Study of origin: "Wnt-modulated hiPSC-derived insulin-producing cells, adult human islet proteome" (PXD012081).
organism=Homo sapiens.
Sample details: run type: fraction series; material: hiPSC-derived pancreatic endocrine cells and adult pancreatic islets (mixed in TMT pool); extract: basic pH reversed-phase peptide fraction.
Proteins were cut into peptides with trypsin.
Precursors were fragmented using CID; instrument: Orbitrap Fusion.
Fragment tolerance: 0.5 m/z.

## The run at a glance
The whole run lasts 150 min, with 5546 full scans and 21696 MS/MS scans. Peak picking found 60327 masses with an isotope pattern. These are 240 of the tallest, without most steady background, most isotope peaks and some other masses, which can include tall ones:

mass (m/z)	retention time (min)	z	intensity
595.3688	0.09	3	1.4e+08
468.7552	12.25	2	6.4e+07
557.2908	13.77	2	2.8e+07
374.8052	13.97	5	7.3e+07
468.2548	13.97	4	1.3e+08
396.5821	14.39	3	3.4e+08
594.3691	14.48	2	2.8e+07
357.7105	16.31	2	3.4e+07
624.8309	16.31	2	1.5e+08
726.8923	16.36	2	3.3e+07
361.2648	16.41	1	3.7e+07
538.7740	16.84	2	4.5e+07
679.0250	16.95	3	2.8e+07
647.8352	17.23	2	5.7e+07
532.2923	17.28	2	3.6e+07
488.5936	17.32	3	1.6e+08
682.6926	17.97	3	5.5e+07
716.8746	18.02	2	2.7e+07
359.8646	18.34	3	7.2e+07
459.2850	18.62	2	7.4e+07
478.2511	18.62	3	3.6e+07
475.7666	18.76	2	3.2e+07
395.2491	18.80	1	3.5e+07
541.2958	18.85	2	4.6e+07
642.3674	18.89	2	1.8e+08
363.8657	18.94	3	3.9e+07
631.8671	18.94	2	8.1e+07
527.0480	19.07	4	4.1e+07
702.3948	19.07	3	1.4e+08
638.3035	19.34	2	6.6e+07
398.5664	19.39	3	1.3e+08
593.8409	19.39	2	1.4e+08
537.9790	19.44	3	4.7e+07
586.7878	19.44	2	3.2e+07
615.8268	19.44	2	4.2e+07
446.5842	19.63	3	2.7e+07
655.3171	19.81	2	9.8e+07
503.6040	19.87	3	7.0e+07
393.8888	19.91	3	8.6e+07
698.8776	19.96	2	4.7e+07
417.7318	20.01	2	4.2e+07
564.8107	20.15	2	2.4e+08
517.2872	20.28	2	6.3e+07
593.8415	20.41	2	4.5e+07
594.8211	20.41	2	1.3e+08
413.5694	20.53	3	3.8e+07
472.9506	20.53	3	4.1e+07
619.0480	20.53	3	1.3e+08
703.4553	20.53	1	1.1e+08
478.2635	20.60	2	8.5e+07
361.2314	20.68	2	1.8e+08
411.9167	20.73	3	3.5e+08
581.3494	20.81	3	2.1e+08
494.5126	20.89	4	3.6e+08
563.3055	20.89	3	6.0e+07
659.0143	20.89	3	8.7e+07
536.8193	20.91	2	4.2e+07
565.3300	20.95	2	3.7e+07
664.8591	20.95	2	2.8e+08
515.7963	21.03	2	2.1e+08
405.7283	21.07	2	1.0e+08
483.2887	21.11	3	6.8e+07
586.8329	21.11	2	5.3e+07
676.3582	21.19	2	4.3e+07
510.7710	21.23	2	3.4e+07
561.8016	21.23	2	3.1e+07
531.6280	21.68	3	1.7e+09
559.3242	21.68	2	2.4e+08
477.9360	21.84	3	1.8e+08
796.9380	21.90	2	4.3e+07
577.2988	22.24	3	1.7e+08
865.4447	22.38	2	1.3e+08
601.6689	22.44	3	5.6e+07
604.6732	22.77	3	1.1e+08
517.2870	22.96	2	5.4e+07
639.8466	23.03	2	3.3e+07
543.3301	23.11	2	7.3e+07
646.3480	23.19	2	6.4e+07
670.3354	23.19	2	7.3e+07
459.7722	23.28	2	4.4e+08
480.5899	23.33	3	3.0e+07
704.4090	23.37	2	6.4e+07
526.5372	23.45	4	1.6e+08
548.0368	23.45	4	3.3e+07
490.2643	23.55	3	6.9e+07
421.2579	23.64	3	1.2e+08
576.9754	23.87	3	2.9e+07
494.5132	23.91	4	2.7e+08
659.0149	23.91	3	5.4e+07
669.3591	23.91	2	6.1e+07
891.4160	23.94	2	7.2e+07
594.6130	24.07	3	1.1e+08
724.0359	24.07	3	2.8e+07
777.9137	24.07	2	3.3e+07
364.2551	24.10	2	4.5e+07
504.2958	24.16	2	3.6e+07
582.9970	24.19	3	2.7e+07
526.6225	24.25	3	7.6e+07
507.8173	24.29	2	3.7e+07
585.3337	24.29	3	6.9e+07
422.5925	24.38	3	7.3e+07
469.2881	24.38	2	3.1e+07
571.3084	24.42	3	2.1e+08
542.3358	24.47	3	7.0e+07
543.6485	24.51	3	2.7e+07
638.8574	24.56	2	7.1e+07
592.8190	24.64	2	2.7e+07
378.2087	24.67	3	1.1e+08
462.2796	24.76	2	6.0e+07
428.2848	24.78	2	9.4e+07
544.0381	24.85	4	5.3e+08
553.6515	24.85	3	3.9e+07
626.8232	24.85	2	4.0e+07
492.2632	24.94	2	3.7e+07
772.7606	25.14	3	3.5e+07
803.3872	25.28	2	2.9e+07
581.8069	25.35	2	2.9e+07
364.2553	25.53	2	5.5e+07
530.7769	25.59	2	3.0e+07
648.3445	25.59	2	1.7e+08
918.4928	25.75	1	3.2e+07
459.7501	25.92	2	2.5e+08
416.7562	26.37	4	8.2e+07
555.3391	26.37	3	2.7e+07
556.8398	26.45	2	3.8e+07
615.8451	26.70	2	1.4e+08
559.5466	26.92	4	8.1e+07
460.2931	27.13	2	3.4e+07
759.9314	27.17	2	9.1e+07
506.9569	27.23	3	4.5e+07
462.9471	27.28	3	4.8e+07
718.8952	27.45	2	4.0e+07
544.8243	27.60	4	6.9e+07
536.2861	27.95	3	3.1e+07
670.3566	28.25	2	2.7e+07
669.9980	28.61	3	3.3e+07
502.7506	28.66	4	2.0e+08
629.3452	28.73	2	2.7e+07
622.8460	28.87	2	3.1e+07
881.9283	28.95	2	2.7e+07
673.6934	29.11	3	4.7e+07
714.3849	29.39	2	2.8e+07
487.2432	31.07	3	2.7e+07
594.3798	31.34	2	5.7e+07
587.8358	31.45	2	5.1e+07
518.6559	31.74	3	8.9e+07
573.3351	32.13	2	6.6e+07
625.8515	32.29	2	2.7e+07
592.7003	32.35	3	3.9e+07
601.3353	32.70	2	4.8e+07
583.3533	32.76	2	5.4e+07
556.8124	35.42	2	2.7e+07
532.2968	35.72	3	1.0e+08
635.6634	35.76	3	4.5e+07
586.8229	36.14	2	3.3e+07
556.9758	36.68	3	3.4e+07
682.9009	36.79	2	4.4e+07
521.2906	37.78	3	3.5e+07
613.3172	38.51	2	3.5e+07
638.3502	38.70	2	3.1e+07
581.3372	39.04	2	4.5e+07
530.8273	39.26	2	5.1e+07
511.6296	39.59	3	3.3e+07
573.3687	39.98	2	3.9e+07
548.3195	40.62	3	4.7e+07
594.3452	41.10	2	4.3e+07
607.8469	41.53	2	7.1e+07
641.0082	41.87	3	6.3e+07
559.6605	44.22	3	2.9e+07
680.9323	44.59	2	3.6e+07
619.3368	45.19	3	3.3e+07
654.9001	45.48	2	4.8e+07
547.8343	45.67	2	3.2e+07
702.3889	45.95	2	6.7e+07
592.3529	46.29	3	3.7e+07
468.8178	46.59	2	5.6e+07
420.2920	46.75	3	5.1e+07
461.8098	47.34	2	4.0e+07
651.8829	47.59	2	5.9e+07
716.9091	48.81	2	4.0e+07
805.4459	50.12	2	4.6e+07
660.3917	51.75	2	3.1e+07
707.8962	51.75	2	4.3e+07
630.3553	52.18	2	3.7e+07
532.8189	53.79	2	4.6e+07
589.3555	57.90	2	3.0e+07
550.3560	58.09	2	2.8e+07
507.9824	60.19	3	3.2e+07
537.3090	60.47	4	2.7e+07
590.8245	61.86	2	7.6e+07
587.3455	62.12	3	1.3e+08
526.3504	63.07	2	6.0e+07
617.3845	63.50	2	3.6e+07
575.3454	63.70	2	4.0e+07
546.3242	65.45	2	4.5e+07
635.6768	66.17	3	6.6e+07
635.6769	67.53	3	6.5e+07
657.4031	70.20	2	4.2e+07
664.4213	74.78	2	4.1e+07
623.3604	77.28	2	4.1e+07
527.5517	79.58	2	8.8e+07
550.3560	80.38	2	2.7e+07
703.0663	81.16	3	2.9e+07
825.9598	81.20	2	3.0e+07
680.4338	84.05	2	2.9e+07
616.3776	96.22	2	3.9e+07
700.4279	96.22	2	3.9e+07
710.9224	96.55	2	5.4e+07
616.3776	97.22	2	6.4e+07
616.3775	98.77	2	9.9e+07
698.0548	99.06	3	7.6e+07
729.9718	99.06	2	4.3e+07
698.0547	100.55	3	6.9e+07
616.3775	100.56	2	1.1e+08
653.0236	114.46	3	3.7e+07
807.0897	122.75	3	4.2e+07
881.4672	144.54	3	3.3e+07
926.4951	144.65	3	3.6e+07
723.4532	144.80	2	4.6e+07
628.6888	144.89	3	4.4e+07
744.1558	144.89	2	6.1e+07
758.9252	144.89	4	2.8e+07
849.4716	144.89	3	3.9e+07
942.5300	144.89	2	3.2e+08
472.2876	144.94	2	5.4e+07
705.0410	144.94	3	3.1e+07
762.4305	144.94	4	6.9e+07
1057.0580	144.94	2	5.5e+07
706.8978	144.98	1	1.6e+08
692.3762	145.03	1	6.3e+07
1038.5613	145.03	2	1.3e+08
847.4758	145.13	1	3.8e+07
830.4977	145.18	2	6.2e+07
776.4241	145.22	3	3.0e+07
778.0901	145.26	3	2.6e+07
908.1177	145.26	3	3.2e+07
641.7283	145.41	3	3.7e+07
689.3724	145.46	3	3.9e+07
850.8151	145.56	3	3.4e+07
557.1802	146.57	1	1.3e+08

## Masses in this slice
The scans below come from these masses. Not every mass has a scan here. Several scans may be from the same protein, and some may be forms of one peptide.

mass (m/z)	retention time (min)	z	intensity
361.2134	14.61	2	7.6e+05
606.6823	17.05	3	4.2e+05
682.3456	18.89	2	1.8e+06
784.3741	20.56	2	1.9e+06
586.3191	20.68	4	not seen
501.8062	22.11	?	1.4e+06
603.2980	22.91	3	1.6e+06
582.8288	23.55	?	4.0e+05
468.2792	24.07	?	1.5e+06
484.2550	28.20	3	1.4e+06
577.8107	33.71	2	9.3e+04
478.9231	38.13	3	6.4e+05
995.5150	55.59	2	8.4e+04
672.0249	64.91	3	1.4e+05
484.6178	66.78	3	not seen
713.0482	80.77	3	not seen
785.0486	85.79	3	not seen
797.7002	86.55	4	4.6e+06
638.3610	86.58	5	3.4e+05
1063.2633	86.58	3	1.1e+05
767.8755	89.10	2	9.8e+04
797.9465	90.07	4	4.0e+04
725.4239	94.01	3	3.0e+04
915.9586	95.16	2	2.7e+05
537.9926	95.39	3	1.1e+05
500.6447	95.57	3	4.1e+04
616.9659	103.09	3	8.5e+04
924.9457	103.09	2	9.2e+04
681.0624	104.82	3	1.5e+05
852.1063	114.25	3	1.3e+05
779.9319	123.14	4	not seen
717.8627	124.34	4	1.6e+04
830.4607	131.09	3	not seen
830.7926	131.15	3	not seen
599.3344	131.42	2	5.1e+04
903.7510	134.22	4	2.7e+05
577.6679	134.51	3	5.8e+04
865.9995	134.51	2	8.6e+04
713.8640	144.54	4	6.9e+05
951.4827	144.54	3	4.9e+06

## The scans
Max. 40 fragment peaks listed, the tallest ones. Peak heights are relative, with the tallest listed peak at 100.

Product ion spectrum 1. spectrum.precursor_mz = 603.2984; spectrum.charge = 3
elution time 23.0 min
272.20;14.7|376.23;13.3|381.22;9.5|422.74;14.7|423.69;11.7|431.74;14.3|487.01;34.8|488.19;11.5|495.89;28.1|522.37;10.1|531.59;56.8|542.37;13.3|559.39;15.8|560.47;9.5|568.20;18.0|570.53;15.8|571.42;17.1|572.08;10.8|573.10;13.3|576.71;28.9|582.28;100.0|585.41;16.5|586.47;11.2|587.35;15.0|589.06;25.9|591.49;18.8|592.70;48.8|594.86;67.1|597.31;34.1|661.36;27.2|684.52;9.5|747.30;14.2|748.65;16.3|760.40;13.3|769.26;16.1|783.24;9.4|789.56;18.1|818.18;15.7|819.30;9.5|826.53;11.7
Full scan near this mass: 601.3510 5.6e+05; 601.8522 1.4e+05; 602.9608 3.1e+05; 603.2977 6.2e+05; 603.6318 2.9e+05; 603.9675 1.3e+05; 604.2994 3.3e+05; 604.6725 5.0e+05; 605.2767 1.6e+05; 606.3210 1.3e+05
Peaks accounted for: y2 +PR at 272.20, y4 +SQ at 487.01, y6 +M[+15.9949]L at 747.30, y7 +A at 818.18, b4(2+) at 381.22, b5(2+) +T at 431.74, b6(2+) +Q at 495.89, b7(2+) +A at 531.59, b9(2+) +M[+15.9949]L at 661.36, precursor-18(3+) at 597.31, y4 isotope at 488.19, y7 isotope at 819.30
Ranked matches:
  [+229.1629]-SHC[+57.0215]FTQAM[+15.9949]LSQPR 0.99
Protein: Phosphatidylethanolamine N-methyltransferase (PEMT, Q9UBM1)

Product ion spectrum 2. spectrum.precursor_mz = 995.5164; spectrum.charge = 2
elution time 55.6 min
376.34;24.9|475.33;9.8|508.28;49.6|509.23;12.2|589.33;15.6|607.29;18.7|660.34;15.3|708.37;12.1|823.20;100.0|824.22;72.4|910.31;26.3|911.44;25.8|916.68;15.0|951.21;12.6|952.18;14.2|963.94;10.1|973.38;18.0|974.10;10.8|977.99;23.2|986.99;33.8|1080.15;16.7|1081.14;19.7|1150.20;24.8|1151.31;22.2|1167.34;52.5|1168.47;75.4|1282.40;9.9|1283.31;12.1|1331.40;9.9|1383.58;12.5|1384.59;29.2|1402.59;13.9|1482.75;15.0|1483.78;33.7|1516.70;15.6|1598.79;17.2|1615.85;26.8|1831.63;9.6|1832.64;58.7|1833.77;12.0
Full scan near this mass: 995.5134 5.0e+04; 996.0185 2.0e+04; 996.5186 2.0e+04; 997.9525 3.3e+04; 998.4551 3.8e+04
Peaks accounted for: y1 +K[+229.1629] at 376.34, y2 +V at 475.33, y3 +N at 589.33, y4 +A at 660.34, y6 +SY at 910.31, y9 +DQE at 1282.40, y10 +T at 1383.58, y11 +V at 1482.75, b2 +[+229.1629]-YD at 508.28, b3 +V at 607.29, b4 +T at 708.37, b6 +DQ at 951.21, b7 +E at 1080.15, b5 or y5 at 823.20, y8 or b8 at 1167.34, b2 isotope at 509.23
Ranked matches:
  [+229.1629]-YDVTDQESYANVK[+229.1629] 0.99
Protein: Ras-related protein Rab-1B (RAB1B, Q9H0U4) (or a close relative)

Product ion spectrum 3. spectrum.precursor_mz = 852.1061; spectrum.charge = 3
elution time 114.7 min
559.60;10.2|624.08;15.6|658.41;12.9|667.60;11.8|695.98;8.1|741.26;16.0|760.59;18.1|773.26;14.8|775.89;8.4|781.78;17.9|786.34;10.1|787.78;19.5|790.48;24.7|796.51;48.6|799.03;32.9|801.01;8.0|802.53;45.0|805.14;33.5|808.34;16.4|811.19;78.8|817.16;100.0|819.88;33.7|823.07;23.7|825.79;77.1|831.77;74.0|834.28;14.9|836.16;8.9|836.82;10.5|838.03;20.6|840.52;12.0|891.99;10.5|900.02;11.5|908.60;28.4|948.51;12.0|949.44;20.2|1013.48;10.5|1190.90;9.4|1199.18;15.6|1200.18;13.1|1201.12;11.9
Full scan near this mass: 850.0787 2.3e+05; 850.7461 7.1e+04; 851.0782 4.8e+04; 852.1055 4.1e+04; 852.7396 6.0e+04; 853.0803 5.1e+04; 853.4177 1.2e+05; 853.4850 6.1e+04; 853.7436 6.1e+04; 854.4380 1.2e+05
Peaks accounted for: y7 at 773.26, b6(2+) at 559.60, b7(2+) +E at 624.08, b8(2+) +S at 667.60, b9(2+) +G at 695.98, b10(2+) +E at 760.59, b11(2+) +F at 834.28, b18(2+) at 1190.90, y6 or b2 at 658.41
Ranked matches:
  [+229.1629]-AK[+229.1629]ENSEESGEFDDLVSALR 0.99
Protein: Disheveled-associated activator of morphogenesis 1 (DAAM1, Q9Y4D1)

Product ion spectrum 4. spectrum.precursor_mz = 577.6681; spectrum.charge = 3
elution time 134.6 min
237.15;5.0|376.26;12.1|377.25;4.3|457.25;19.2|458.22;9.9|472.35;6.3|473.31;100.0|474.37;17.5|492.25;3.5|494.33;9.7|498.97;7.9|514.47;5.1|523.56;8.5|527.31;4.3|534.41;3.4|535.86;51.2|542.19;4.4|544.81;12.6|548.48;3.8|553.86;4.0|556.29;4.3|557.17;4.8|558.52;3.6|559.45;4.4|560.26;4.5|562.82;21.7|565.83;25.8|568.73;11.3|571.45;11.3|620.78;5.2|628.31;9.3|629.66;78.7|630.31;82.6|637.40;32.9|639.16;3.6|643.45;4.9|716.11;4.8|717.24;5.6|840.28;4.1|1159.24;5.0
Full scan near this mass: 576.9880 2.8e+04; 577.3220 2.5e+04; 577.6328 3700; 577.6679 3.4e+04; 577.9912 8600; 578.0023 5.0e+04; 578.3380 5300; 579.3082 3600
Peaks accounted for: y1 +K[+229.1629] at 376.26, y2 +P at 473.31, y2(2+) at 237.15, y4 +AV at 643.45, b2 +[+229.1629]-YV at 492.25, b3 +F at 639.16, b5 +SN at 840.28, b7(2+) +FT at 544.81, b9(2+) +AV at 630.31, b7-18(2+) at 535.86, b8-18(2+) at 571.45, b6(2+) or y7-18(2+) at 494.33, y1 isotope at 377.25, y2 isotope at 474.37
Ranked matches:
  [+229.1629]-YVFSNFTAVPK[+229.1629] 0.99
Protein: Tuberin (TSC2, P49815)

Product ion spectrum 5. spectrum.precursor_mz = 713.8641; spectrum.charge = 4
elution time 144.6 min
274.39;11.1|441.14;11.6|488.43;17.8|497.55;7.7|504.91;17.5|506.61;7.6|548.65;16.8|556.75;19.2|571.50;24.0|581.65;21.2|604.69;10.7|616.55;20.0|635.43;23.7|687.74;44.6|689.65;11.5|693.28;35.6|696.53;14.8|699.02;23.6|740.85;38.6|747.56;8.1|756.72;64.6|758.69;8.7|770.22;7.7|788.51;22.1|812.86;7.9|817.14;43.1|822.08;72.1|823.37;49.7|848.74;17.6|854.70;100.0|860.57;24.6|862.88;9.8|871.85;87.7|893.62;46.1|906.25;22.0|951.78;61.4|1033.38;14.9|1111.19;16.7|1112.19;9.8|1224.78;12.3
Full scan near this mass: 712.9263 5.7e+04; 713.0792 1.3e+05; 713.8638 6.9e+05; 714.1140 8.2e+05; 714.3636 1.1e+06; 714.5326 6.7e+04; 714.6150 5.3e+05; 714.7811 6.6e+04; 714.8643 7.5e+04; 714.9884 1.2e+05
Peaks accounted for: y2 +VR at 274.39, y4 +TL at 488.43, y5 +Q at 616.55, y6 +A at 687.74, y7 +T at 788.51, y9(2+) +C[+57.0215]Y at 556.75, b7(2+) at 506.61, b10(2+) +EQQ at 699.02, b11(2+) +D at 756.72, b12(2+) +M at 822.08, b13(2+) +V at 871.85, b15(2+) +C[+57.0215]Y at 1033.38, b7-18(2+) at 497.55, b11-18(2+) at 747.56, b12-18(2+) at 812.86, b19-18(2+) at 1224.78, y8 or b14(2+) at 951.78
Ranked matches:
  [+229.1629]-VHTVMTLEQQDMVC[+57.0215]YTAQTLVR 0.99
Protein: Interleukin enhancer-binding factor 2 (ILF2, Q12905)

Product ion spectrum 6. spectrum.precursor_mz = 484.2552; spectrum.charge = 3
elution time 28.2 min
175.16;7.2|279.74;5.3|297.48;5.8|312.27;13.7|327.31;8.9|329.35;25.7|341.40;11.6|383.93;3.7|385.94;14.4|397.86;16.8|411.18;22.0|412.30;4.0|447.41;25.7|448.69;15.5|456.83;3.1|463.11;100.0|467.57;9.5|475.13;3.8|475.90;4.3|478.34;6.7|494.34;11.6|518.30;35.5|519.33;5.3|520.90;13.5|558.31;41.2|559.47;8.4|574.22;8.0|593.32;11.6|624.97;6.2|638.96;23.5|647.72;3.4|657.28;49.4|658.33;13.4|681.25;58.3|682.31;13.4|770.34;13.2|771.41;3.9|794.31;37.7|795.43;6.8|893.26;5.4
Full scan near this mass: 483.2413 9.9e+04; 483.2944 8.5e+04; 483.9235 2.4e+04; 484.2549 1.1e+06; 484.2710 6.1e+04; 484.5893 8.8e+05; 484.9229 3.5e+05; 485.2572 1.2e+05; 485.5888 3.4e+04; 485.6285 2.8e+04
Peaks accounted for: y1 +R at 175.16, y3 +VH at 411.18, y4 +M[+15.9949] at 558.31, y4(2+) at 279.74, y5 +V at 657.28, y5(2+) at 329.35, y6 +I at 770.34, y6(2+) at 385.94, y7(2+) +Y at 467.57, b3 +[+229.1629]-GC[+57.0215]A at 518.30, b4 +Y at 681.25, b5 +I at 794.31, b5(2+) at 397.86, b6(2+) +V at 447.41, b7(2+) +M[+15.9949] at 520.90, b9(2+) +VH at 638.96, y2 or y7(3+) at 312.27, precursor-18(3+) at 478.34, y3 isotope at 412.30, b3 isotope at 519.33, y4 isotope at 559.47, y5 isotope at 658.33, b4 isotope at 682.31, y6 isotope at 771.41, b5 isotope at 795.43
Ranked matches:
  [+229.1629]-GC[+57.0215]AYIVM[+15.9949]VHR 0.99
Protein: SR-related and CTD-associated factor 4 (SCAF4, O95104)

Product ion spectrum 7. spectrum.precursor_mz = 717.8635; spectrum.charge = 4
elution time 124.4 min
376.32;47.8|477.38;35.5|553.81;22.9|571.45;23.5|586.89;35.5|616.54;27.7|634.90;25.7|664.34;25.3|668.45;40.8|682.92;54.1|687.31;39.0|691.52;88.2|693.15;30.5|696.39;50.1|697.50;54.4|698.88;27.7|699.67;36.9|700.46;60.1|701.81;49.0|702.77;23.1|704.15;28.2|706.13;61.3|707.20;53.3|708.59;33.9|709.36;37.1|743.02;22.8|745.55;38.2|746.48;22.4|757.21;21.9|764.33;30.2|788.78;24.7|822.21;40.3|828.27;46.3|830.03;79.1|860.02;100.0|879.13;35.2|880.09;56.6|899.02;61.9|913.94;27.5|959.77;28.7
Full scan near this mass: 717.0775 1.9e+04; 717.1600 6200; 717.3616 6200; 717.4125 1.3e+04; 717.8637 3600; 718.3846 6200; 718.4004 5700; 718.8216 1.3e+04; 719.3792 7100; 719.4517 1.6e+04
Compared with scan 5, the neutral mass is about 16.00 Da heavier. Recurring here: that scan's b10(2+), y5 and y6. Moved by the same mass, divided by the ion's charge: that scan's b12(2+) to 830.03.
Peaks accounted for: y5 at 616.54, y6 +A at 687.31, b9(2+) at 634.90, b10(2+) +Q at 698.88, b12(2+) +DM[+15.9949] at 830.03, b14(2+) +VC[+57.0215] at 959.77
Ranked matches:
  [+229.1629]-VHTVMTLEQQDM[+15.9949]VC[+57.0215]YTAQTLVR 0.55
  [+229.1629]-VHTVM[+15.9949]TLEQQDMVC[+57.0215]YTAQTLVR 0.35
These differ only in where the modification sits.
Protein: Interleukin enhancer-binding factor 2 (ILF2, Q12905)

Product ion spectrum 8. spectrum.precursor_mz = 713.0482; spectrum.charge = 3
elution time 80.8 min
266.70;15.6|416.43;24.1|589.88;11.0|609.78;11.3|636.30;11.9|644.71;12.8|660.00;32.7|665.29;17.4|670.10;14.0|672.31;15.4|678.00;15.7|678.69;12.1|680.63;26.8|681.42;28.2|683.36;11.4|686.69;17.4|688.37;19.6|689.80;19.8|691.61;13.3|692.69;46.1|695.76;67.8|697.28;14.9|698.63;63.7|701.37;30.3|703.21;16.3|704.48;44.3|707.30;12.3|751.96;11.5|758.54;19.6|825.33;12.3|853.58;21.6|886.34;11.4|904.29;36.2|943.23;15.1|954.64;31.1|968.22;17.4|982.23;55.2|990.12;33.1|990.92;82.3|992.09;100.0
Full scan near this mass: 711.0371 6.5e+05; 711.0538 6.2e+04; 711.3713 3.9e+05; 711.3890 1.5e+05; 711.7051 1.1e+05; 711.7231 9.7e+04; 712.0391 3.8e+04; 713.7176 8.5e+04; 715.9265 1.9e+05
Peaks accounted for: y2(2+) +K[+229.1629]R at 266.70, y5(2+) +VAE at 416.43, y10(2+) at 670.10, y12(2+) +FY at 825.33, y13(2+) +G at 853.58, y14(2+) +T at 904.29, b4 at 636.30, b6 +YS at 886.34, b11(2+) at 703.21, b14(2+) +AEK[+229.1629] at 982.23, precursor-18(3+) at 707.30
Ranked matches:
  [+229.1629]-TTGFYSGFSEVAEK[+229.1629]R 0.99
Protein: AT-rich interactive domain-containing protein 4B (ARID4B, Q4LE39)

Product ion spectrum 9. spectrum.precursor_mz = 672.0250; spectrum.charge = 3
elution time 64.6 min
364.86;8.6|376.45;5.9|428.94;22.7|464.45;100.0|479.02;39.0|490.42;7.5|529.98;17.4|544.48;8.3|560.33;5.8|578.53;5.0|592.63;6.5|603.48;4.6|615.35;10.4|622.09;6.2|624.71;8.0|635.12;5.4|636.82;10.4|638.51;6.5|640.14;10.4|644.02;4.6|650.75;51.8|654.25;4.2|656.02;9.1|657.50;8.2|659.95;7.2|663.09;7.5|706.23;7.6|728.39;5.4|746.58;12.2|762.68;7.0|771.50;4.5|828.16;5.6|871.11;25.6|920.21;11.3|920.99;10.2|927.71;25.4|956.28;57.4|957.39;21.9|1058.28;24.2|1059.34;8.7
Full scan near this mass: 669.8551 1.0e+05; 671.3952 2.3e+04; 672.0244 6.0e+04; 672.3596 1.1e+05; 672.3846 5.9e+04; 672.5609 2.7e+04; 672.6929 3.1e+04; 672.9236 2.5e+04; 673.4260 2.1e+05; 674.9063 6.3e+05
Peaks accounted for: y5 at 560.33, y7 +AD at 746.58, y9 +PL at 956.28, y9(2+) at 479.02, y10(2+) +M at 544.48, y12(2+) +QA at 644.02, b3 +[+229.1629]-QEQ at 615.35, b5(2+) +IQ at 428.94, b6 +A at 927.71, b6(2+) at 464.45, b7(2+) +M at 529.98, b8(2+) +P at 578.53, b12(2+) at 771.50, b14(2+) +QA at 871.11, b4(2+) or y7-18(2+) at 364.86, y9 isotope at 957.39
Ranked matches:
  [+229.1629]-QEQIQAMPLADSQAVR 0.90
Protein: Plectin (PLEC, Q15149)

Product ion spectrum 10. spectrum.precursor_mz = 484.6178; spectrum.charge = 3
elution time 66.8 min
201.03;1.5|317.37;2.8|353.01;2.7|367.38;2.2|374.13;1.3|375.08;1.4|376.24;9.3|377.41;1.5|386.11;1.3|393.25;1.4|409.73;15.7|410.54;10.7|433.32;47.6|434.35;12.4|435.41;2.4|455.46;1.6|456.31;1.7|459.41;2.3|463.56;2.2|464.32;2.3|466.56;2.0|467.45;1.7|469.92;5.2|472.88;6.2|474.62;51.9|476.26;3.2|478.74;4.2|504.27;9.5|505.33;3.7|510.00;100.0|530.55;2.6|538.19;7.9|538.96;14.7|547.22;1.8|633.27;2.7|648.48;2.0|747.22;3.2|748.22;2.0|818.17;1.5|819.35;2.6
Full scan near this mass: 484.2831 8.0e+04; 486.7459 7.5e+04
Peaks accounted for: y1 +K[+229.1629] at 376.24, y2 +G at 433.32, y3 +A at 504.27, y4 +E at 633.27, y5(2+) +A at 353.01, b5 at 747.22, b7(2+) +AE at 474.62, b8(2+) +A at 510.00, b9(2+) +G at 538.19, b6(2+) or y6(2+) at 409.73, y1 isotope at 377.41, y2 isotope at 434.35, y3 isotope at 505.33
Ranked matches:
  [+229.1629]-SVMSLAEAGK[+229.1629] selected as M+1 0.99
Protein: Calretinin (CALB2, P22676)

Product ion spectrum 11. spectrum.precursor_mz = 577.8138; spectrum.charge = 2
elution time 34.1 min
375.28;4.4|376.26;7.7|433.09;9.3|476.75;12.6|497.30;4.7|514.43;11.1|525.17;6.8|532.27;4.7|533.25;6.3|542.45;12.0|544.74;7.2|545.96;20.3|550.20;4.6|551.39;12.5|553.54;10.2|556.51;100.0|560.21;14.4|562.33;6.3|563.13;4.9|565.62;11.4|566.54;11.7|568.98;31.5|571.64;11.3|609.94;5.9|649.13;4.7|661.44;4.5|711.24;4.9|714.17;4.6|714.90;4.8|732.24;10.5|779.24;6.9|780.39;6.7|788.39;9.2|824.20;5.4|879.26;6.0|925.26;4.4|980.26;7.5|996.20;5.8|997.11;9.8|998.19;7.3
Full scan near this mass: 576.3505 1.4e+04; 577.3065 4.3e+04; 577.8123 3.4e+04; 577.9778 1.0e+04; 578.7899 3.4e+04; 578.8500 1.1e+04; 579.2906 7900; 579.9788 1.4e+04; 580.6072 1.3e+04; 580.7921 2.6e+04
Peaks accounted for: y5 at 551.39, y6 +C[+57.0215] at 711.24, y7 +L at 824.20, b4 at 661.44, b5 +A at 732.24, b6 +F at 879.26, b7 +T at 980.26, y5-18 at 533.25, b5-18 at 714.17, precursor-18(2+) at 568.98
Ranked matches:
  [+229.1629]-TLC[+57.0215]GAFTR 0.99
Protein: Probable ATP-dependent RNA helicase DDX60-like (DDX60L, Q5H9U9)

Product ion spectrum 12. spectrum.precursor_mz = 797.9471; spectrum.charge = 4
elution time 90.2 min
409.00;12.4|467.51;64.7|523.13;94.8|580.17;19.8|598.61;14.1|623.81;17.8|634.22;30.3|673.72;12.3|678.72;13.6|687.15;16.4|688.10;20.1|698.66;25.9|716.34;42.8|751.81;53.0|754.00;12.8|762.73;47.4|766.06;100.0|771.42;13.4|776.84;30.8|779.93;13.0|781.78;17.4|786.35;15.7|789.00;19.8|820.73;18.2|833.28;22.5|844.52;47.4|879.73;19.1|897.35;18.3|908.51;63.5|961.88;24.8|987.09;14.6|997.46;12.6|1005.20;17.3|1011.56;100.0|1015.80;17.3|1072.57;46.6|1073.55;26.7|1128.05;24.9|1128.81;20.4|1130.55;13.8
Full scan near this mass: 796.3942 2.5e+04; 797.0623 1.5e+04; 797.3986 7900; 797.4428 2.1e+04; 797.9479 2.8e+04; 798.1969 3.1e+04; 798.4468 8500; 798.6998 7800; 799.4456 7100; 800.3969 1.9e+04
Peaks accounted for: y3 +SK[+229.1629]K[+229.1629] at 820.73, y4(2+) +I at 467.51, y6(2+) +FD at 598.61, y7(2+) +A at 634.22, y8(2+) +E at 698.66, y9(2+) +Q at 762.73, y11(2+) +AY at 879.73, y14(2+) +SQG at 1015.80, y16(2+) +DN[+0.9840] at 1130.55, b3(2+) +[+229.1629]-K[+229.1629]QT at 409.00, b5(2+) +ID at 523.13, b7(2+) +N[+0.9840]S at 623.81, b8(2+) +Q at 688.10, b10(2+) +GA at 751.81, b11(2+) +Y at 833.28, b12(2+) +Q at 897.35, b13(2+) +E at 961.88, b14(2+) +A at 997.46
Ranked matches:
  [+229.1629]-K[+229.1629]QTIDN[+0.9840]SQGAYQEAFDISK[+229.1629]K[+229.1629] 0.60
  [+229.1629]-K[+229.1629]QTIDNSQGAYQ[+0.9840]EAFDISK[+229.1629]K[+229.1629] 0.25
  something else 0.15
These differ only in where the modification sits.
Protein: 14-3-3 protein theta (YWHAQ, P27348)

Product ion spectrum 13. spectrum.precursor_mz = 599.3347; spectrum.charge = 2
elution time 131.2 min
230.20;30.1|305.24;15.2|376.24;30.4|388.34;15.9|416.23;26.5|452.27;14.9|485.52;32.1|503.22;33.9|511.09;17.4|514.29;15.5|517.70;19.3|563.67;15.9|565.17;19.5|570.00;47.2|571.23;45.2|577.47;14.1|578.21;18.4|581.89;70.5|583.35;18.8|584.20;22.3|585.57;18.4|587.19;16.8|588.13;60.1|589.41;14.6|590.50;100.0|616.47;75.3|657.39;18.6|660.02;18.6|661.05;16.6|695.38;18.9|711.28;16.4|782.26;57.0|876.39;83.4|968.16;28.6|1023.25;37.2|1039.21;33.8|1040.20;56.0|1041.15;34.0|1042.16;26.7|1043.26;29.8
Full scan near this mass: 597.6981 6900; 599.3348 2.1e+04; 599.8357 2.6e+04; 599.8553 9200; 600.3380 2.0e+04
Peaks accounted for: y5 at 695.38, y6 +S at 782.26, b1 +[+229.1629]-W at 416.23, b2 +S at 503.22, b3 +L at 616.47, b5 +PY at 876.39, b6 +F at 1023.25, y2-17 at 305.24, y4-17 at 565.17, a1 at 388.34, a3 at 588.13, precursor-18(2+) at 590.50
Ranked matches:
  [+229.1629]-WSLPYFR 0.99
Protein: Bifunctional peptidase and (3S)-lysyl hydroxylase JMJD7 (JMJD7, P0C870) (or a close relative)

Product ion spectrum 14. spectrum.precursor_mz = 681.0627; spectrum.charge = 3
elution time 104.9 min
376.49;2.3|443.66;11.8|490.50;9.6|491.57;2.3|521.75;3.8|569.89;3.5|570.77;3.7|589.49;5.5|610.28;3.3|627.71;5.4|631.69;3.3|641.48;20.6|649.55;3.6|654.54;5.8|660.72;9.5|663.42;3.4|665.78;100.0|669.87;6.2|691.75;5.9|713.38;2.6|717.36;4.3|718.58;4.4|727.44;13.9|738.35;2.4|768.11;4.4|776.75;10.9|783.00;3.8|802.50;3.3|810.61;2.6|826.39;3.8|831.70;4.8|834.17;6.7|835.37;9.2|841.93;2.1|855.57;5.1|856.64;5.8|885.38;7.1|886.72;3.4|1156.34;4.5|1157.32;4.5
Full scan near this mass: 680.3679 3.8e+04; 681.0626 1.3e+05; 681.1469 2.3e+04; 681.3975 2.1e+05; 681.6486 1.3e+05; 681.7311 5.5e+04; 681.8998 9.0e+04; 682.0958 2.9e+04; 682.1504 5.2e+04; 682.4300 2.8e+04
Peaks accounted for: y2 +NK[+229.1629] at 490.50, y3 +V at 589.49, y5 +GA at 717.36, y7 +PA at 885.38, y7(2+) at 443.66, b5 at 713.38, b6 +L at 826.39, b14(2+) at 776.75, y2 isotope at 491.57
Ranked matches:
  [+229.1629]-TPLTALNTDPAGAVNK[+229.1629] 0.99
Protein: DNA-binding protein inhibitor ID-4 (ID4, P47928)

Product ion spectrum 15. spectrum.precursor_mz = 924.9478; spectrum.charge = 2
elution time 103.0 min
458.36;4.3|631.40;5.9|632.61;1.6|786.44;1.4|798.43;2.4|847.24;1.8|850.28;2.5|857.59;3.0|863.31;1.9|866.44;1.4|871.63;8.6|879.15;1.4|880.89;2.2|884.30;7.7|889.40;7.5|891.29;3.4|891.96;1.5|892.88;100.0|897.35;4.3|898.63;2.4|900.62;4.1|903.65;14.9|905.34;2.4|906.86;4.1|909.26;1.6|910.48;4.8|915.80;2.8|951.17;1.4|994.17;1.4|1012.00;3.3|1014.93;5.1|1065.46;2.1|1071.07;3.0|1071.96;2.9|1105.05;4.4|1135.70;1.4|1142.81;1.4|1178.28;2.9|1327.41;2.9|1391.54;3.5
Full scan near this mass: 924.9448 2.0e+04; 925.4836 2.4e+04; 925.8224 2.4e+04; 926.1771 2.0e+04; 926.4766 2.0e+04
Peaks accounted for: y12 at 1391.54, b2 +[+229.1629]-LD at 458.36, b8 at 1065.46, precursor-18(2+) at 915.80
Ranked matches:
  [+229.1629]-LDGC[+57.0215]TAFALM[+15.9949]YEGR 0.90
Protein: Bifunctional 3'-phosphoadenosine 5'-phosphosulfate synthase 1 (PAPSS1, O43252)

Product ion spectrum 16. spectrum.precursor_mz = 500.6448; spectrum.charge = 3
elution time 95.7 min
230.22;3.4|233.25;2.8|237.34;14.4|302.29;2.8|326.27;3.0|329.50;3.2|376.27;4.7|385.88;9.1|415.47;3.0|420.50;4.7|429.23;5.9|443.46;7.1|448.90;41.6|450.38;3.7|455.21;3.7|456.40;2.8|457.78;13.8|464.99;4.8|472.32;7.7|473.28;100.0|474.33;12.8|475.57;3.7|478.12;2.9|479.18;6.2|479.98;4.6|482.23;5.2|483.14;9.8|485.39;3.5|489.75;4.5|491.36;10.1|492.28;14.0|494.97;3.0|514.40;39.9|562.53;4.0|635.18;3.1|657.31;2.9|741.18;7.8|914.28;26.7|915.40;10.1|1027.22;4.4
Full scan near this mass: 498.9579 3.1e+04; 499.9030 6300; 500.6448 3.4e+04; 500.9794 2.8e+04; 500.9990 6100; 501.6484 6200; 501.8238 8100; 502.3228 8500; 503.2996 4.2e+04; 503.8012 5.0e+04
Peaks accounted for: y1 +K[+229.1629] at 376.27, y2 +P at 473.28, y2(2+) at 237.34, b4 at 657.31, b5(2+) +L at 385.88, b6(2+) +S at 429.23, b7 +G at 914.28, b7(2+) at 457.78, b8(2+) +L at 514.40, y2-18 at 455.21, b7-18(2+) at 448.90, y2 isotope at 474.33, b7 isotope at 915.40
Ranked matches:
  [+229.1629]-LANELSGLPK[+229.1629] 0.90
Protein: Polypeptide N-acetylgalactosaminyltransferase 12 (GALNT12, Q8IXK2)

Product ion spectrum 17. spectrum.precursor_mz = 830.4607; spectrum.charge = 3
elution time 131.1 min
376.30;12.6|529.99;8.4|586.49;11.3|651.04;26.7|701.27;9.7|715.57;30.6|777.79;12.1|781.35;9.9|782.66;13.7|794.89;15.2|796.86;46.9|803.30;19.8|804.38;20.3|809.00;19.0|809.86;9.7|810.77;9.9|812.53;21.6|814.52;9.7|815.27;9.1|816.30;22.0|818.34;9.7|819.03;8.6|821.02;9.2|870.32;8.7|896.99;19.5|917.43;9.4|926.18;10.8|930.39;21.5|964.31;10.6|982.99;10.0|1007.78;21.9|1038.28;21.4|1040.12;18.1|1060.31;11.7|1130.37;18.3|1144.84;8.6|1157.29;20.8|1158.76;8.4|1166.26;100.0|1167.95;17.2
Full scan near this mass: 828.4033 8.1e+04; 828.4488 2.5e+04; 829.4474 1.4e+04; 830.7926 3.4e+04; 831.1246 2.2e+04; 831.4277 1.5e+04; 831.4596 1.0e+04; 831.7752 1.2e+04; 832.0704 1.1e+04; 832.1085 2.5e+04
Peaks accounted for: y1 +K[+229.1629] at 376.30, y7 at 1060.31, y12(2+) at 930.39, b5 at 701.27, b6(2+) +K[+229.1629] at 529.99, b8(2+) +LE at 651.04, b9(2+) +E at 715.57, b10(2+) +Y at 796.86, b13-18(2+) at 917.43, b14-18(2+) at 982.99, b7(2+) or y8-18(2+) at 586.49
Ranked matches:
  [+229.1629]-AISEAK[+229.1629]LEEYTGTMMK[+229.1629] 0.99
Protein: Secretagogin (SCGN, O76038)

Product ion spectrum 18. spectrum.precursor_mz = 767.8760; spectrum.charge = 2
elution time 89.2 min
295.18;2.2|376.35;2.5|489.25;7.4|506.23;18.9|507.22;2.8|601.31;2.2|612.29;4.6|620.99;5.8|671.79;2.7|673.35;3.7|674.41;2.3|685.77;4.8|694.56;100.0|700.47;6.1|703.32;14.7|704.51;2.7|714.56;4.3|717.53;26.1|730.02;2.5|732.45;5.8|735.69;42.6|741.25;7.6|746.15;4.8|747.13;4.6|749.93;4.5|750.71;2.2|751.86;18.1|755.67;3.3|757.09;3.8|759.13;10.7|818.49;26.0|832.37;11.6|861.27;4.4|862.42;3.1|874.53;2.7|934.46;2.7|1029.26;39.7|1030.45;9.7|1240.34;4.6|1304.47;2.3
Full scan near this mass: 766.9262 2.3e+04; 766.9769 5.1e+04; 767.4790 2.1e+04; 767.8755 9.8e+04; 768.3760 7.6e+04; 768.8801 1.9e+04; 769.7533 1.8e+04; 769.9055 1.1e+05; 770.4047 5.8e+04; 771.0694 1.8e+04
Peaks accounted for: y2 +FE at 295.18, y4 +PN at 506.23, y6 +PN at 717.53, y7 +D at 832.37, b4 at 703.32, b5 +D at 818.49, b7 +PN at 1029.26, y4-17 at 489.25, precursor-18(2+) at 759.13, y4 isotope at 507.22, b4 isotope at 704.51, b7 isotope at 1030.45
Ranked matches:
  [+229.1629]-VTC[+57.0215]IDPNPNFE 0.70
  something else 0.30
Protein: Thiol S-methyltransferase TMT1A (TMT1A, Q9H8H3), if the peptide is right

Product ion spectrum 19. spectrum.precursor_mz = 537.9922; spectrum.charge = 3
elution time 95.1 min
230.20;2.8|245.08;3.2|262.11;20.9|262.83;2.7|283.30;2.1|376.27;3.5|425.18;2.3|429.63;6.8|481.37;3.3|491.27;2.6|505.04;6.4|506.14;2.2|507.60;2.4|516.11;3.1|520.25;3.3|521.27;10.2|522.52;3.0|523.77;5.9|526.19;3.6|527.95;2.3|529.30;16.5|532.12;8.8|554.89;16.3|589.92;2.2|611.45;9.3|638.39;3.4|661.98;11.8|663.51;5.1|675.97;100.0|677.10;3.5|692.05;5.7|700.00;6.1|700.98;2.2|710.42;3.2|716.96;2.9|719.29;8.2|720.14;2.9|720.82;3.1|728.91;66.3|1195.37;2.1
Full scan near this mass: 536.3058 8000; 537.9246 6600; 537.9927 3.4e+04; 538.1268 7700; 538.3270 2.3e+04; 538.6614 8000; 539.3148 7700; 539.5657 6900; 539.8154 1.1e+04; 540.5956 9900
Peaks accounted for: y2 +SR at 262.11, y8(2+) at 589.92, y9(2+) +F at 663.51, b3 +[+229.1629]-GFG at 491.27, b4 +F at 638.39, b5(2+) +I at 376.27, b6(2+) +K[+229.1629] at 554.89, b7(2+) +L at 611.45, b8(2+) +E at 675.97, b9(2+) +S at 719.29, y2-17 at 245.08, b9-18(2+) at 710.42, precursor-18(3+) at 532.12
Ranked matches:
  [+229.1629]-GFGFIK[+229.1629]LESR 0.99
Protein: Splicing factor, proline- and glutamine-rich (SFPQ, P23246)

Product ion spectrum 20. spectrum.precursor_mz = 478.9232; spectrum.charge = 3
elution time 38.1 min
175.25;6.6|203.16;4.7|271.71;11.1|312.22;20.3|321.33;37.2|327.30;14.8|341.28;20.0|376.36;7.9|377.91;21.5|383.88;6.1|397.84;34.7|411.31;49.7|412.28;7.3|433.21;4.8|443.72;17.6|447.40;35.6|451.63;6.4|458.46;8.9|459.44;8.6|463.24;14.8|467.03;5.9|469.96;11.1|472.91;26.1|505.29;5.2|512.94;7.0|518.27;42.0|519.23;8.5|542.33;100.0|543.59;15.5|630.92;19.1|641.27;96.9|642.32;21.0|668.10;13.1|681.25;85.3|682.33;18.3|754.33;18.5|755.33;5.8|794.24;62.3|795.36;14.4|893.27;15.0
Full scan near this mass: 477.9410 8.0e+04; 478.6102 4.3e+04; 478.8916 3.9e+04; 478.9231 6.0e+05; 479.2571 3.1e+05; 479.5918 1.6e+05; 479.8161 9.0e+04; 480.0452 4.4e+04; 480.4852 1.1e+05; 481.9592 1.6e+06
Compared with scan 6, this peptide measures about 16.00 Da lighter. Shared peaks include that scan's b3, b4, b5, b5(2+), b6(2+), y1 and y3. Shifted by that mass, divided by the ion's charge: that scan's b7(2+) to 512.94, b9(2+) to 630.92, y4 to 542.33, y4(2+) to 271.71, y5 to 641.27.
Peaks accounted for: y1 +R at 175.25, y2 +H at 312.22, y3 +V at 411.31, y4 +M at 542.33, y4(2+) at 271.71, y5 +V at 641.27, y5(2+) at 321.33, y6 +I at 754.33, y6(2+) at 377.91, y9(3+) +C[+57.0215]AY at 383.88, b3 +[+229.1629]-GC[+57.0215]A at 518.27, b4 +Y at 681.25, b4(2+) at 341.28, b5 +I at 794.24, b5(2+) at 397.84, b6 +V at 893.27, b6(2+) at 447.40, b7(2+) +M at 512.94, b9(2+) +VH at 630.92, precursor-18(3+) at 472.91, y3 isotope at 412.28, b3 isotope at 519.23, y5 isotope at 642.32, b4 isotope at 682.33, y6 isotope at 755.33, b5 isotope at 795.36
Ranked matches:
  [+229.1629]-GC[+57.0215]AYIVMVHR 0.99
Protein: SR-related and CTD-associated factor 4 (SCAF4, O95104)

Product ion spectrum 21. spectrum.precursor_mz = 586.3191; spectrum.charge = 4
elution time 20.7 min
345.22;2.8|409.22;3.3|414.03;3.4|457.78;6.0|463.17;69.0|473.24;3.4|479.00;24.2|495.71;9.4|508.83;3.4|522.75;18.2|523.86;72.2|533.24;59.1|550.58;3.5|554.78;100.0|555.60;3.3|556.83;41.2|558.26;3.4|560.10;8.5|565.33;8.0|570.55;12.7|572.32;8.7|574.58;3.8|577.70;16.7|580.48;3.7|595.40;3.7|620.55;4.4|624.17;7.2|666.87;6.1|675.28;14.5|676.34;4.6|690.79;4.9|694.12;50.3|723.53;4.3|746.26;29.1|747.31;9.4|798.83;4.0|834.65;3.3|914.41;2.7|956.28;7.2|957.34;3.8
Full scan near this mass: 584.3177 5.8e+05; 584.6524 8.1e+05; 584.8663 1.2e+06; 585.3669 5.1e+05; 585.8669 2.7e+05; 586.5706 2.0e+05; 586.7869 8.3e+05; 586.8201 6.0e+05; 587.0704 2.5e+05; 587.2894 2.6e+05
Compared with scan 9, this peptide measures about 328.19 Da heavier. Recurring here: scan 9's y5, y7, y9 and y9(2+). Shifted by that mass, divided by the ion's charge: scan 9's b7(2+) to 694.12 (b9(2+) here).
Peaks accounted for: y3 +AVR at 345.22, y4 +Q at 473.24, y5 +S at 560.10, y6 +D at 675.28, y7 +A at 746.26, y9 +PL at 956.28, y9(2+) at 479.00, b9(2+) at 694.12, b9(3+) at 463.17, b11(2+) +PL at 798.83, b11(3+) at 533.24, b12(3+) +A at 556.83, y6 isotope at 676.34, y7 isotope at 747.31, y9 isotope at 957.34
Ranked matches:
  [+229.1629]-RRQEQIQAM[+15.9949]PLADSQAVR 0.99
Protein: Plectin (PLEC, Q15149)

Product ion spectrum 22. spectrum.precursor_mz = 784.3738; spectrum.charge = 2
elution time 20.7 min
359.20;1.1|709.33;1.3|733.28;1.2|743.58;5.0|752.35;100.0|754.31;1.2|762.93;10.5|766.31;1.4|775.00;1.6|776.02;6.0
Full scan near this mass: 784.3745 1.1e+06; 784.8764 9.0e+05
Peaks accounted for: none made
Ranked matches:
  [+229.1629]-ELSM[+15.9949]EC[+57.0215]GLNNR 0.60
  something else 0.40
Protein: Tuberin (TSC2, P49815), if the peptide is right

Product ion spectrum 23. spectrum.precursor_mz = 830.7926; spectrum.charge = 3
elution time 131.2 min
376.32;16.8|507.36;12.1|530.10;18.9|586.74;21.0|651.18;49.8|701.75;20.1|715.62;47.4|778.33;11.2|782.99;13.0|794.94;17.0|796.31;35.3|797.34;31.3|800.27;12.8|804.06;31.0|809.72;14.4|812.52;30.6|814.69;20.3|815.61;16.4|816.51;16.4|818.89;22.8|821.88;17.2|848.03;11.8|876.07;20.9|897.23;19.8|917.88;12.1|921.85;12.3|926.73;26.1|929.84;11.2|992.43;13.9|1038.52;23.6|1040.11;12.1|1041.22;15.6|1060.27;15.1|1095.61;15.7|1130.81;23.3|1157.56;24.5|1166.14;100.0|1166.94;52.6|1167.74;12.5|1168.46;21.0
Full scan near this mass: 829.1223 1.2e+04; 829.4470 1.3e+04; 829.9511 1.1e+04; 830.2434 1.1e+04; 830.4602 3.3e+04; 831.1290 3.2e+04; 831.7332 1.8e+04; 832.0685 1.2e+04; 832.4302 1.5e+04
Peaks accounted for: y1 +K[+229.1629] at 376.32, y2 +M at 507.36, y5 +GTM at 796.31, y6 +T at 897.23, y7 +Y at 1060.27, y14(2+) at 1038.52, b6(2+) at 530.10, b8(2+) +LE at 651.18, b9(2+) +E at 715.62, b12(2+) +YTG at 876.07, b13(2+) +T at 926.73, b14(2+) +M at 992.43, y5-18 at 778.33
Ranked matches:
  [+229.1629]-AISEAK[+229.1629]LEEYTGTMMK[+229.1629] selected as M+1 0.99
Protein: Secretagogin (SCGN, O76038)

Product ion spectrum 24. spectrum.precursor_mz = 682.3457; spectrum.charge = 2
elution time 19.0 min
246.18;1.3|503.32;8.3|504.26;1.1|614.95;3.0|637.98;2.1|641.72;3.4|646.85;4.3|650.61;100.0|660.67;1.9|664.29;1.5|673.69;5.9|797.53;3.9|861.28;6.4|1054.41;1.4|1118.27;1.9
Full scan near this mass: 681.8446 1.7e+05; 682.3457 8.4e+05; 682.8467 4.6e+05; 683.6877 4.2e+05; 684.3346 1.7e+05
Peaks accounted for: y2 +RA at 246.18, y5 +AAD at 503.32, b6 at 861.28, b10(2+) at 637.98, y5 isotope at 504.26
Ranked matches:
  [+229.1629]-NM[+15.9949]AALDAADRA 0.75
  something else 0.25
Protein: CDP-diacylglycerol--inositol 3-phosphatidyltransferase (CDIPT, O14735), if the peptide is right

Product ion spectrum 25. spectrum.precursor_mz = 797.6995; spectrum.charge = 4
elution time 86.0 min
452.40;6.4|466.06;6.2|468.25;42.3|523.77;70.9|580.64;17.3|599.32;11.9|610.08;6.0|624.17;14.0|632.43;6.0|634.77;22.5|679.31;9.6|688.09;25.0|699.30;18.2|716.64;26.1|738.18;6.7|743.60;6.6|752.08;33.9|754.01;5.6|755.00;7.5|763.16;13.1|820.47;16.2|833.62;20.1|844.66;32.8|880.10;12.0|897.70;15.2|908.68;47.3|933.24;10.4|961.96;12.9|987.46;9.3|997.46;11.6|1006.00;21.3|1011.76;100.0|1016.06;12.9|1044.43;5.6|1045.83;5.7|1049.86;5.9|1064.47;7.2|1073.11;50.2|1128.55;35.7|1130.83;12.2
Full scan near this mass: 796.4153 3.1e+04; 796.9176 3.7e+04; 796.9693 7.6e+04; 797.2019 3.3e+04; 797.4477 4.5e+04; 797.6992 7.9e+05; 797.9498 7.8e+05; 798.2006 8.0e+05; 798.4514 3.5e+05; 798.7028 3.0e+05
Peaks accounted for: y3 +SK[+229.1629]K[+229.1629] at 820.47, b5 at 1044.43, b13(2+) at 961.96, b14(2+) +A at 997.46, b16(2+) +FD at 1128.55
Ranked matches:
  [+229.1629]-K[+229.1629]QTIDNSQGAYQEAFDISK[+229.1629]K[+229.1629] 0.90
Protein: 14-3-3 protein theta (YWHAQ, P27348)

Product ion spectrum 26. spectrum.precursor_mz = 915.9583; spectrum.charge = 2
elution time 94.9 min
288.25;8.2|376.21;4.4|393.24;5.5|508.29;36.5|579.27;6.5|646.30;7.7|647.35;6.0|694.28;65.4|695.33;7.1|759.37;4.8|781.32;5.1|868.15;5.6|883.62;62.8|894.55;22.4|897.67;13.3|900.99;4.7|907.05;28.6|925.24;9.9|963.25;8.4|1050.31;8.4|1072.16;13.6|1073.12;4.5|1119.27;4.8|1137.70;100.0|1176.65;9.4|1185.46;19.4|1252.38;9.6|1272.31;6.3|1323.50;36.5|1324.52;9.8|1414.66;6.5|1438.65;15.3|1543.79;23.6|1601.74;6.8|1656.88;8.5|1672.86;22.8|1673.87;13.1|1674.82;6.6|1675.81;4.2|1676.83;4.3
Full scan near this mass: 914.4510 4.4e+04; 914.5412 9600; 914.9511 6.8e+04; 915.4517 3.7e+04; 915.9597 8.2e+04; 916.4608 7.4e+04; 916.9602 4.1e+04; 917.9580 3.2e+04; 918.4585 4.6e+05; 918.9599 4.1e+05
Peaks accounted for: y2 +LR at 288.25, y6 at 646.30, y7 +I at 759.37, y9 +GF at 963.25, y10 +S at 1050.31, y11 +S at 1137.70, y12 +D at 1252.38, y13 +A at 1323.50, y14 +D at 1438.65, b1 +[+229.1629]-Y at 393.24, b2 +D at 508.29, b3 +A at 579.27, b4 +D at 694.28, b5 +S at 781.32, b6 +S at 868.15, b7 +G at 925.24, b8 +F at 1072.16, b9 +I at 1185.46, b10 +S at 1272.31, b12 +AA at 1414.66, b13 +E at 1543.79, b14 +L at 1656.88, precursor-18(2+) at 907.05, b4 isotope at 695.33, b8 isotope at 1073.12, y13 isotope at 1324.52
Ranked matches:
  [+229.1629]-YDADSSGFISAAELR 0.99
Protein: Secretagogin (SCGN, O76038)

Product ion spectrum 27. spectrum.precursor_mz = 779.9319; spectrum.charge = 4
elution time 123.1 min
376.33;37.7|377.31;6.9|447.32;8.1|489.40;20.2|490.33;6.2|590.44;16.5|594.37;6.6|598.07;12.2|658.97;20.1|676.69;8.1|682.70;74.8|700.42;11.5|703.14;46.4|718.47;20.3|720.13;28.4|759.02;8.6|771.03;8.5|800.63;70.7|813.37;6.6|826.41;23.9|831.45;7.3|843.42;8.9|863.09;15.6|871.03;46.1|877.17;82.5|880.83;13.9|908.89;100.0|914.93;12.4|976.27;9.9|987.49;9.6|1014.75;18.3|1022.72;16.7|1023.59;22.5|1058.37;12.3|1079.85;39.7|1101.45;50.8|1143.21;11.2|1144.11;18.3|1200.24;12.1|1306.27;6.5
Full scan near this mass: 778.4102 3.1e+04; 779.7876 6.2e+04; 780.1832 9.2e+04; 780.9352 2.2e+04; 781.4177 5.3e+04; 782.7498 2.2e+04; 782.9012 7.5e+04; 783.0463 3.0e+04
Peaks accounted for: y1 +K[+229.1629] at 376.33, y2 +L at 489.40, y3 +T at 590.44, y4 +Q at 718.47, y5 +L at 831.45, b9(2+) at 598.07, b11(2+) +PL at 703.14, b16(2+) at 987.49, b18(2+) +AI at 1079.85, b20(2+) +QL at 1200.24, y4-18 at 700.42, y1 isotope at 377.31, y2 isotope at 490.33
Ranked matches:
  [+229.1629]-DVRPAPAEEPLPDDNQAIQLQTLK[+229.1629] 0.90
Protein: Ras-responsive element-binding protein 1 (RREB1, Q92766)

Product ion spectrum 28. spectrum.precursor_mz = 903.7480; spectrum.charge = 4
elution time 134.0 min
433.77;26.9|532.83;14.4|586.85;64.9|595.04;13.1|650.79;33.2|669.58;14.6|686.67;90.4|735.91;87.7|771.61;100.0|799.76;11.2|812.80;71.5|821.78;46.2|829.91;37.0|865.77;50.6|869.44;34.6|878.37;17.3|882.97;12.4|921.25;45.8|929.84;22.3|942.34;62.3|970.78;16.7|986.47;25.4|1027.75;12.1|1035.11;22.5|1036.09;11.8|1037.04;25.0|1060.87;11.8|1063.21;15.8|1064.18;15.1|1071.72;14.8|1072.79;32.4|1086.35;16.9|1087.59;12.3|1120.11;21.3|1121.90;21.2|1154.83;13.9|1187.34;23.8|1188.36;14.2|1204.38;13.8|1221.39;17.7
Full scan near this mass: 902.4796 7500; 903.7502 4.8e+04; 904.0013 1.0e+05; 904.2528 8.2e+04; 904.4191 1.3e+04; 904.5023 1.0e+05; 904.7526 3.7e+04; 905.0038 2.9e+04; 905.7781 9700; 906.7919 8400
Peaks accounted for: y4 at 669.58, y15(2+) at 865.77, y16(2+) +Q at 929.84, y17(2+) +L at 986.47, y18(2+) +T at 1037.04, y20(2+) +VA at 1121.90, y22(2+) +QA at 1221.39, b7(2+) at 650.79, b9(2+) +AV at 735.91, b11(2+) +AT at 821.78, b12(2+) +L at 878.37, b13(2+) +Q at 942.34, b14(2+) +G at 970.78, b15(2+) +E at 1035.11, b17(2+) +GL at 1120.11, b26(3+) at 1060.87, b19-18(2+) at 1204.38, y18-18(2+) or b25(3+) at 1027.75, b18-18(2+) or b6-17 at 1154.83
Ranked matches:
  [+229.1629]-K[+229.1629]QQNVDQAVATLQGEGLSVTGTVC[+57.0215]HVGK[+229.1629] 0.99
Protein: Dehydrogenase/reductase SDR family member 4 (DHRS4, Q9BTZ2) (or a close relative)

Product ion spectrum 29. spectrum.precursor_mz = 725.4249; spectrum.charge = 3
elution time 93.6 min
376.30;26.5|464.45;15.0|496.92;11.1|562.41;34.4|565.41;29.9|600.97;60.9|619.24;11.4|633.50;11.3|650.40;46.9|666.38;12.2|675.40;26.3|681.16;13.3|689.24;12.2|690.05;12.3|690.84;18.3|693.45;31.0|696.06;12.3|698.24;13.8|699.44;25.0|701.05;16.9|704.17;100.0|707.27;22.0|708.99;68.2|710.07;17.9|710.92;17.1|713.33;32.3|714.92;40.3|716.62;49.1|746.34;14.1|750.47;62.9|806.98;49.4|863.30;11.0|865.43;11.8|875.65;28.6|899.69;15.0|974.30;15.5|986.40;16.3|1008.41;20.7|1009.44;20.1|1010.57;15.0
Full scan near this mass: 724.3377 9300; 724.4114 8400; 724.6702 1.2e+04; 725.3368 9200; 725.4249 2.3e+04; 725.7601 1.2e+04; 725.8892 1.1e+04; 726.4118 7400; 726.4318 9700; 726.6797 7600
Peaks accounted for: y1 +K[+229.1629] at 376.30, y2 +W at 562.41, y3 +L at 675.40, y4 +A at 746.34, y5 +E at 875.65, b4(2+) at 496.92, b5(2+) +H at 565.41, b6(2+) +A at 600.97, b7(2+) +V at 650.40, b8(2+) +E at 714.92, b9(2+) +A at 750.47, b10(2+) +L at 806.98
Ranked matches:
  [+229.1629]-K[+229.1629]FEEHAVEALWK[+229.1629] 0.99
Protein: Tuberin (TSC2, P49815)

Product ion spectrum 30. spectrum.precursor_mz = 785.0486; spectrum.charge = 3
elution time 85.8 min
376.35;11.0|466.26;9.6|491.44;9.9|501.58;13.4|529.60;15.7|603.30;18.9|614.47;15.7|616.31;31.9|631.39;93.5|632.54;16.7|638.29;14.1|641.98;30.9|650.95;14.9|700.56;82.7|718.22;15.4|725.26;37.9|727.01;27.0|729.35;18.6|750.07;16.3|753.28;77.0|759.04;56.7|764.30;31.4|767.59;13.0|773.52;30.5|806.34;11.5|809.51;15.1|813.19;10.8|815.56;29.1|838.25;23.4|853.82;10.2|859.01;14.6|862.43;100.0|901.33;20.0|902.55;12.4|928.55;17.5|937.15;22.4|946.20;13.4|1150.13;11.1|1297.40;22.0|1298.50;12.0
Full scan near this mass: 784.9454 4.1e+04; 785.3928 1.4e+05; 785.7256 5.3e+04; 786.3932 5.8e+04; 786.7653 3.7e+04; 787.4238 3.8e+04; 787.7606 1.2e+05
Peaks accounted for: y4 at 466.26, y5 +H at 603.30, y6 +D at 718.22, y8 +DL at 946.20, y12(2+) at 727.01, b4 at 614.47, b5 +D at 729.35, b7 +GD at 901.33, b13-18(2+) at 809.51, y14(2+) or y7-18 at 813.19
Ranked matches:
  [+229.1629]-SALLDGDTQNYDLDHGFSR 0.90
Protein: BTB/POZ domain-containing protein 9 (BTBD9, Q96Q07)

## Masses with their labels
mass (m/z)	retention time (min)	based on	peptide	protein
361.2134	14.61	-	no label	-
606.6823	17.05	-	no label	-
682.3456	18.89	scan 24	[+229.1629]-NM[+15.9949]AALDAADRA (uncertain)	CDIPT, if the peptide is right
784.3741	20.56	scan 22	[+229.1629]-ELSM[+15.9949]EC[+57.0215]GLNNR (uncertain)	TSC2, if the peptide is right
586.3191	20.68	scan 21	[+229.1629]-RRQEQIQAM[+15.9949]PLADSQAVR	PLEC
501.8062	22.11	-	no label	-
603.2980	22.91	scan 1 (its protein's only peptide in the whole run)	[+229.1629]-SHC[+57.0215]FTQAM[+15.9949]LSQPR	PEMT (rests on one peptide)
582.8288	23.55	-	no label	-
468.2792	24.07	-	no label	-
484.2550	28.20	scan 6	[+229.1629]-GC[+57.0215]AYIVM[+15.9949]VHR	SCAF4
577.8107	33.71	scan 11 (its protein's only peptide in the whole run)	[+229.1629]-TLC[+57.0215]GAFTR	DDX60L (rests on one peptide)
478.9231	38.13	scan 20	[+229.1629]-GC[+57.0215]AYIVMVHR	SCAF4
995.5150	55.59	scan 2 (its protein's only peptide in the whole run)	[+229.1629]-YDVTDQESYANVK[+229.1629]	RAB1B (or a close relative) (rests on one peptide)
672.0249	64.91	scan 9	[+229.1629]-QEQIQAMPLADSQAVR	PLEC
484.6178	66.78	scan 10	[+229.1629]-SVMSLAEAGK[+229.1629] selected as M+1	CALB2
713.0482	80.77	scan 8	[+229.1629]-TTGFYSGFSEVAEK[+229.1629]R	ARID4B
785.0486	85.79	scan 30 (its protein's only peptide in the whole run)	[+229.1629]-SALLDGDTQNYDLDHGFSR	BTBD9 (rests on one peptide)
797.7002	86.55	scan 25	[+229.1629]-K[+229.1629]QTIDNSQGAYQEAFDISK[+229.1629]K[+229.1629]	YWHAQ
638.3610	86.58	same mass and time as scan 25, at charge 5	[+229.1629]-K[+229.1629]QTIDNSQGAYQEAFDISK[+229.1629]K[+229.1629]	YWHAQ
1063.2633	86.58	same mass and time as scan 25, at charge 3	[+229.1629]-K[+229.1629]QTIDNSQGAYQEAFDISK[+229.1629]K[+229.1629]	YWHAQ
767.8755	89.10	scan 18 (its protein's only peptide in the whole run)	[+229.1629]-VTC[+57.0215]IDPNPNFE (uncertain)	TMT1A, if the peptide is right (rests on one peptide)
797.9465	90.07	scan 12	[+229.1629]-K[+229.1629]QTIDN[+0.9840]SQGAYQEAFDISK[+229.1629]K[+229.1629] (site uncertain)	YWHAQ
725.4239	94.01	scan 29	[+229.1629]-K[+229.1629]FEEHAVEALWK[+229.1629]	TSC2
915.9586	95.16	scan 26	[+229.1629]-YDADSSGFISAAELR	SCGN
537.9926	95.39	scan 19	[+229.1629]-GFGFIK[+229.1629]LESR	SFPQ
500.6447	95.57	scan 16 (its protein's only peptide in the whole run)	[+229.1629]-LANELSGLPK[+229.1629]	GALNT12 (rests on one peptide)
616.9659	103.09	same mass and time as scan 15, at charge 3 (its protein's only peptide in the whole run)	[+229.1629]-LDGC[+57.0215]TAFALM[+15.9949]YEGR	PAPSS1 (rests on one peptide)
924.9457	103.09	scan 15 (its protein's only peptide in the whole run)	[+229.1629]-LDGC[+57.0215]TAFALM[+15.9949]YEGR	PAPSS1 (rests on one peptide)
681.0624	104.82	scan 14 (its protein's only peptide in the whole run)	[+229.1629]-TPLTALNTDPAGAVNK[+229.1629]	ID4 (rests on one peptide)
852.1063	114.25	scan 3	[+229.1629]-AK[+229.1629]ENSEESGEFDDLVSALR	DAAM1
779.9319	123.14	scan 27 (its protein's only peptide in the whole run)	[+229.1629]-DVRPAPAEEPLPDDNQAIQLQTLK[+229.1629]	RREB1 (rests on one peptide)
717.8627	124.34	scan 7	[+229.1629]-VHTVMTLEQQDM[+15.9949]VC[+57.0215]YTAQTLVR (site uncertain)	ILF2
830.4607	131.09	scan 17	[+229.1629]-AISEAK[+229.1629]LEEYTGTMMK[+229.1629]	SCGN
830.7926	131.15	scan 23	[+229.1629]-AISEAK[+229.1629]LEEYTGTMMK[+229.1629] selected as M+1	SCGN
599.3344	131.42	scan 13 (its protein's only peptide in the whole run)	[+229.1629]-WSLPYFR	JMJD7 (or a close relative) (rests on one peptide)
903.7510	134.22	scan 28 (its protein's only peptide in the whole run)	[+229.1629]-K[+229.1629]QQNVDQAVATLQGEGLSVTGTVC[+57.0215]HVGK[+229.1629]	DHRS4 (or a close relative) (rests on one peptide)
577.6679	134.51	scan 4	[+229.1629]-YVFSNFTAVPK[+229.1629]	TSC2
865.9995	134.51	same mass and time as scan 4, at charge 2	[+229.1629]-YVFSNFTAVPK[+229.1629]	TSC2
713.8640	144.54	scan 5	[+229.1629]-VHTVMTLEQQDMVC[+57.0215]YTAQTLVR	ILF2
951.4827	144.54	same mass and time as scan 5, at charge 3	[+229.1629]-VHTVMTLEQQDMVC[+57.0215]YTAQTLVR	ILF2

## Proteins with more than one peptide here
- Scans 4 and 29: 2 peptides of Tuberin (TSC2, P49815). These scans cover residues 72-83 and 1033-1043 of its 1807 residues. Scan 22 may belong here too.
- Scans 9 and 21: 2 peptides of Plectin (PLEC, Q15149). These scans cover residues 1365-1382 of its 4684 residues.
- Scans 17, 23 and 26: 2 peptides of Secretagogin (SCGN, O76038). These scans cover residues 117-131 and 144-159 of its 276 residues.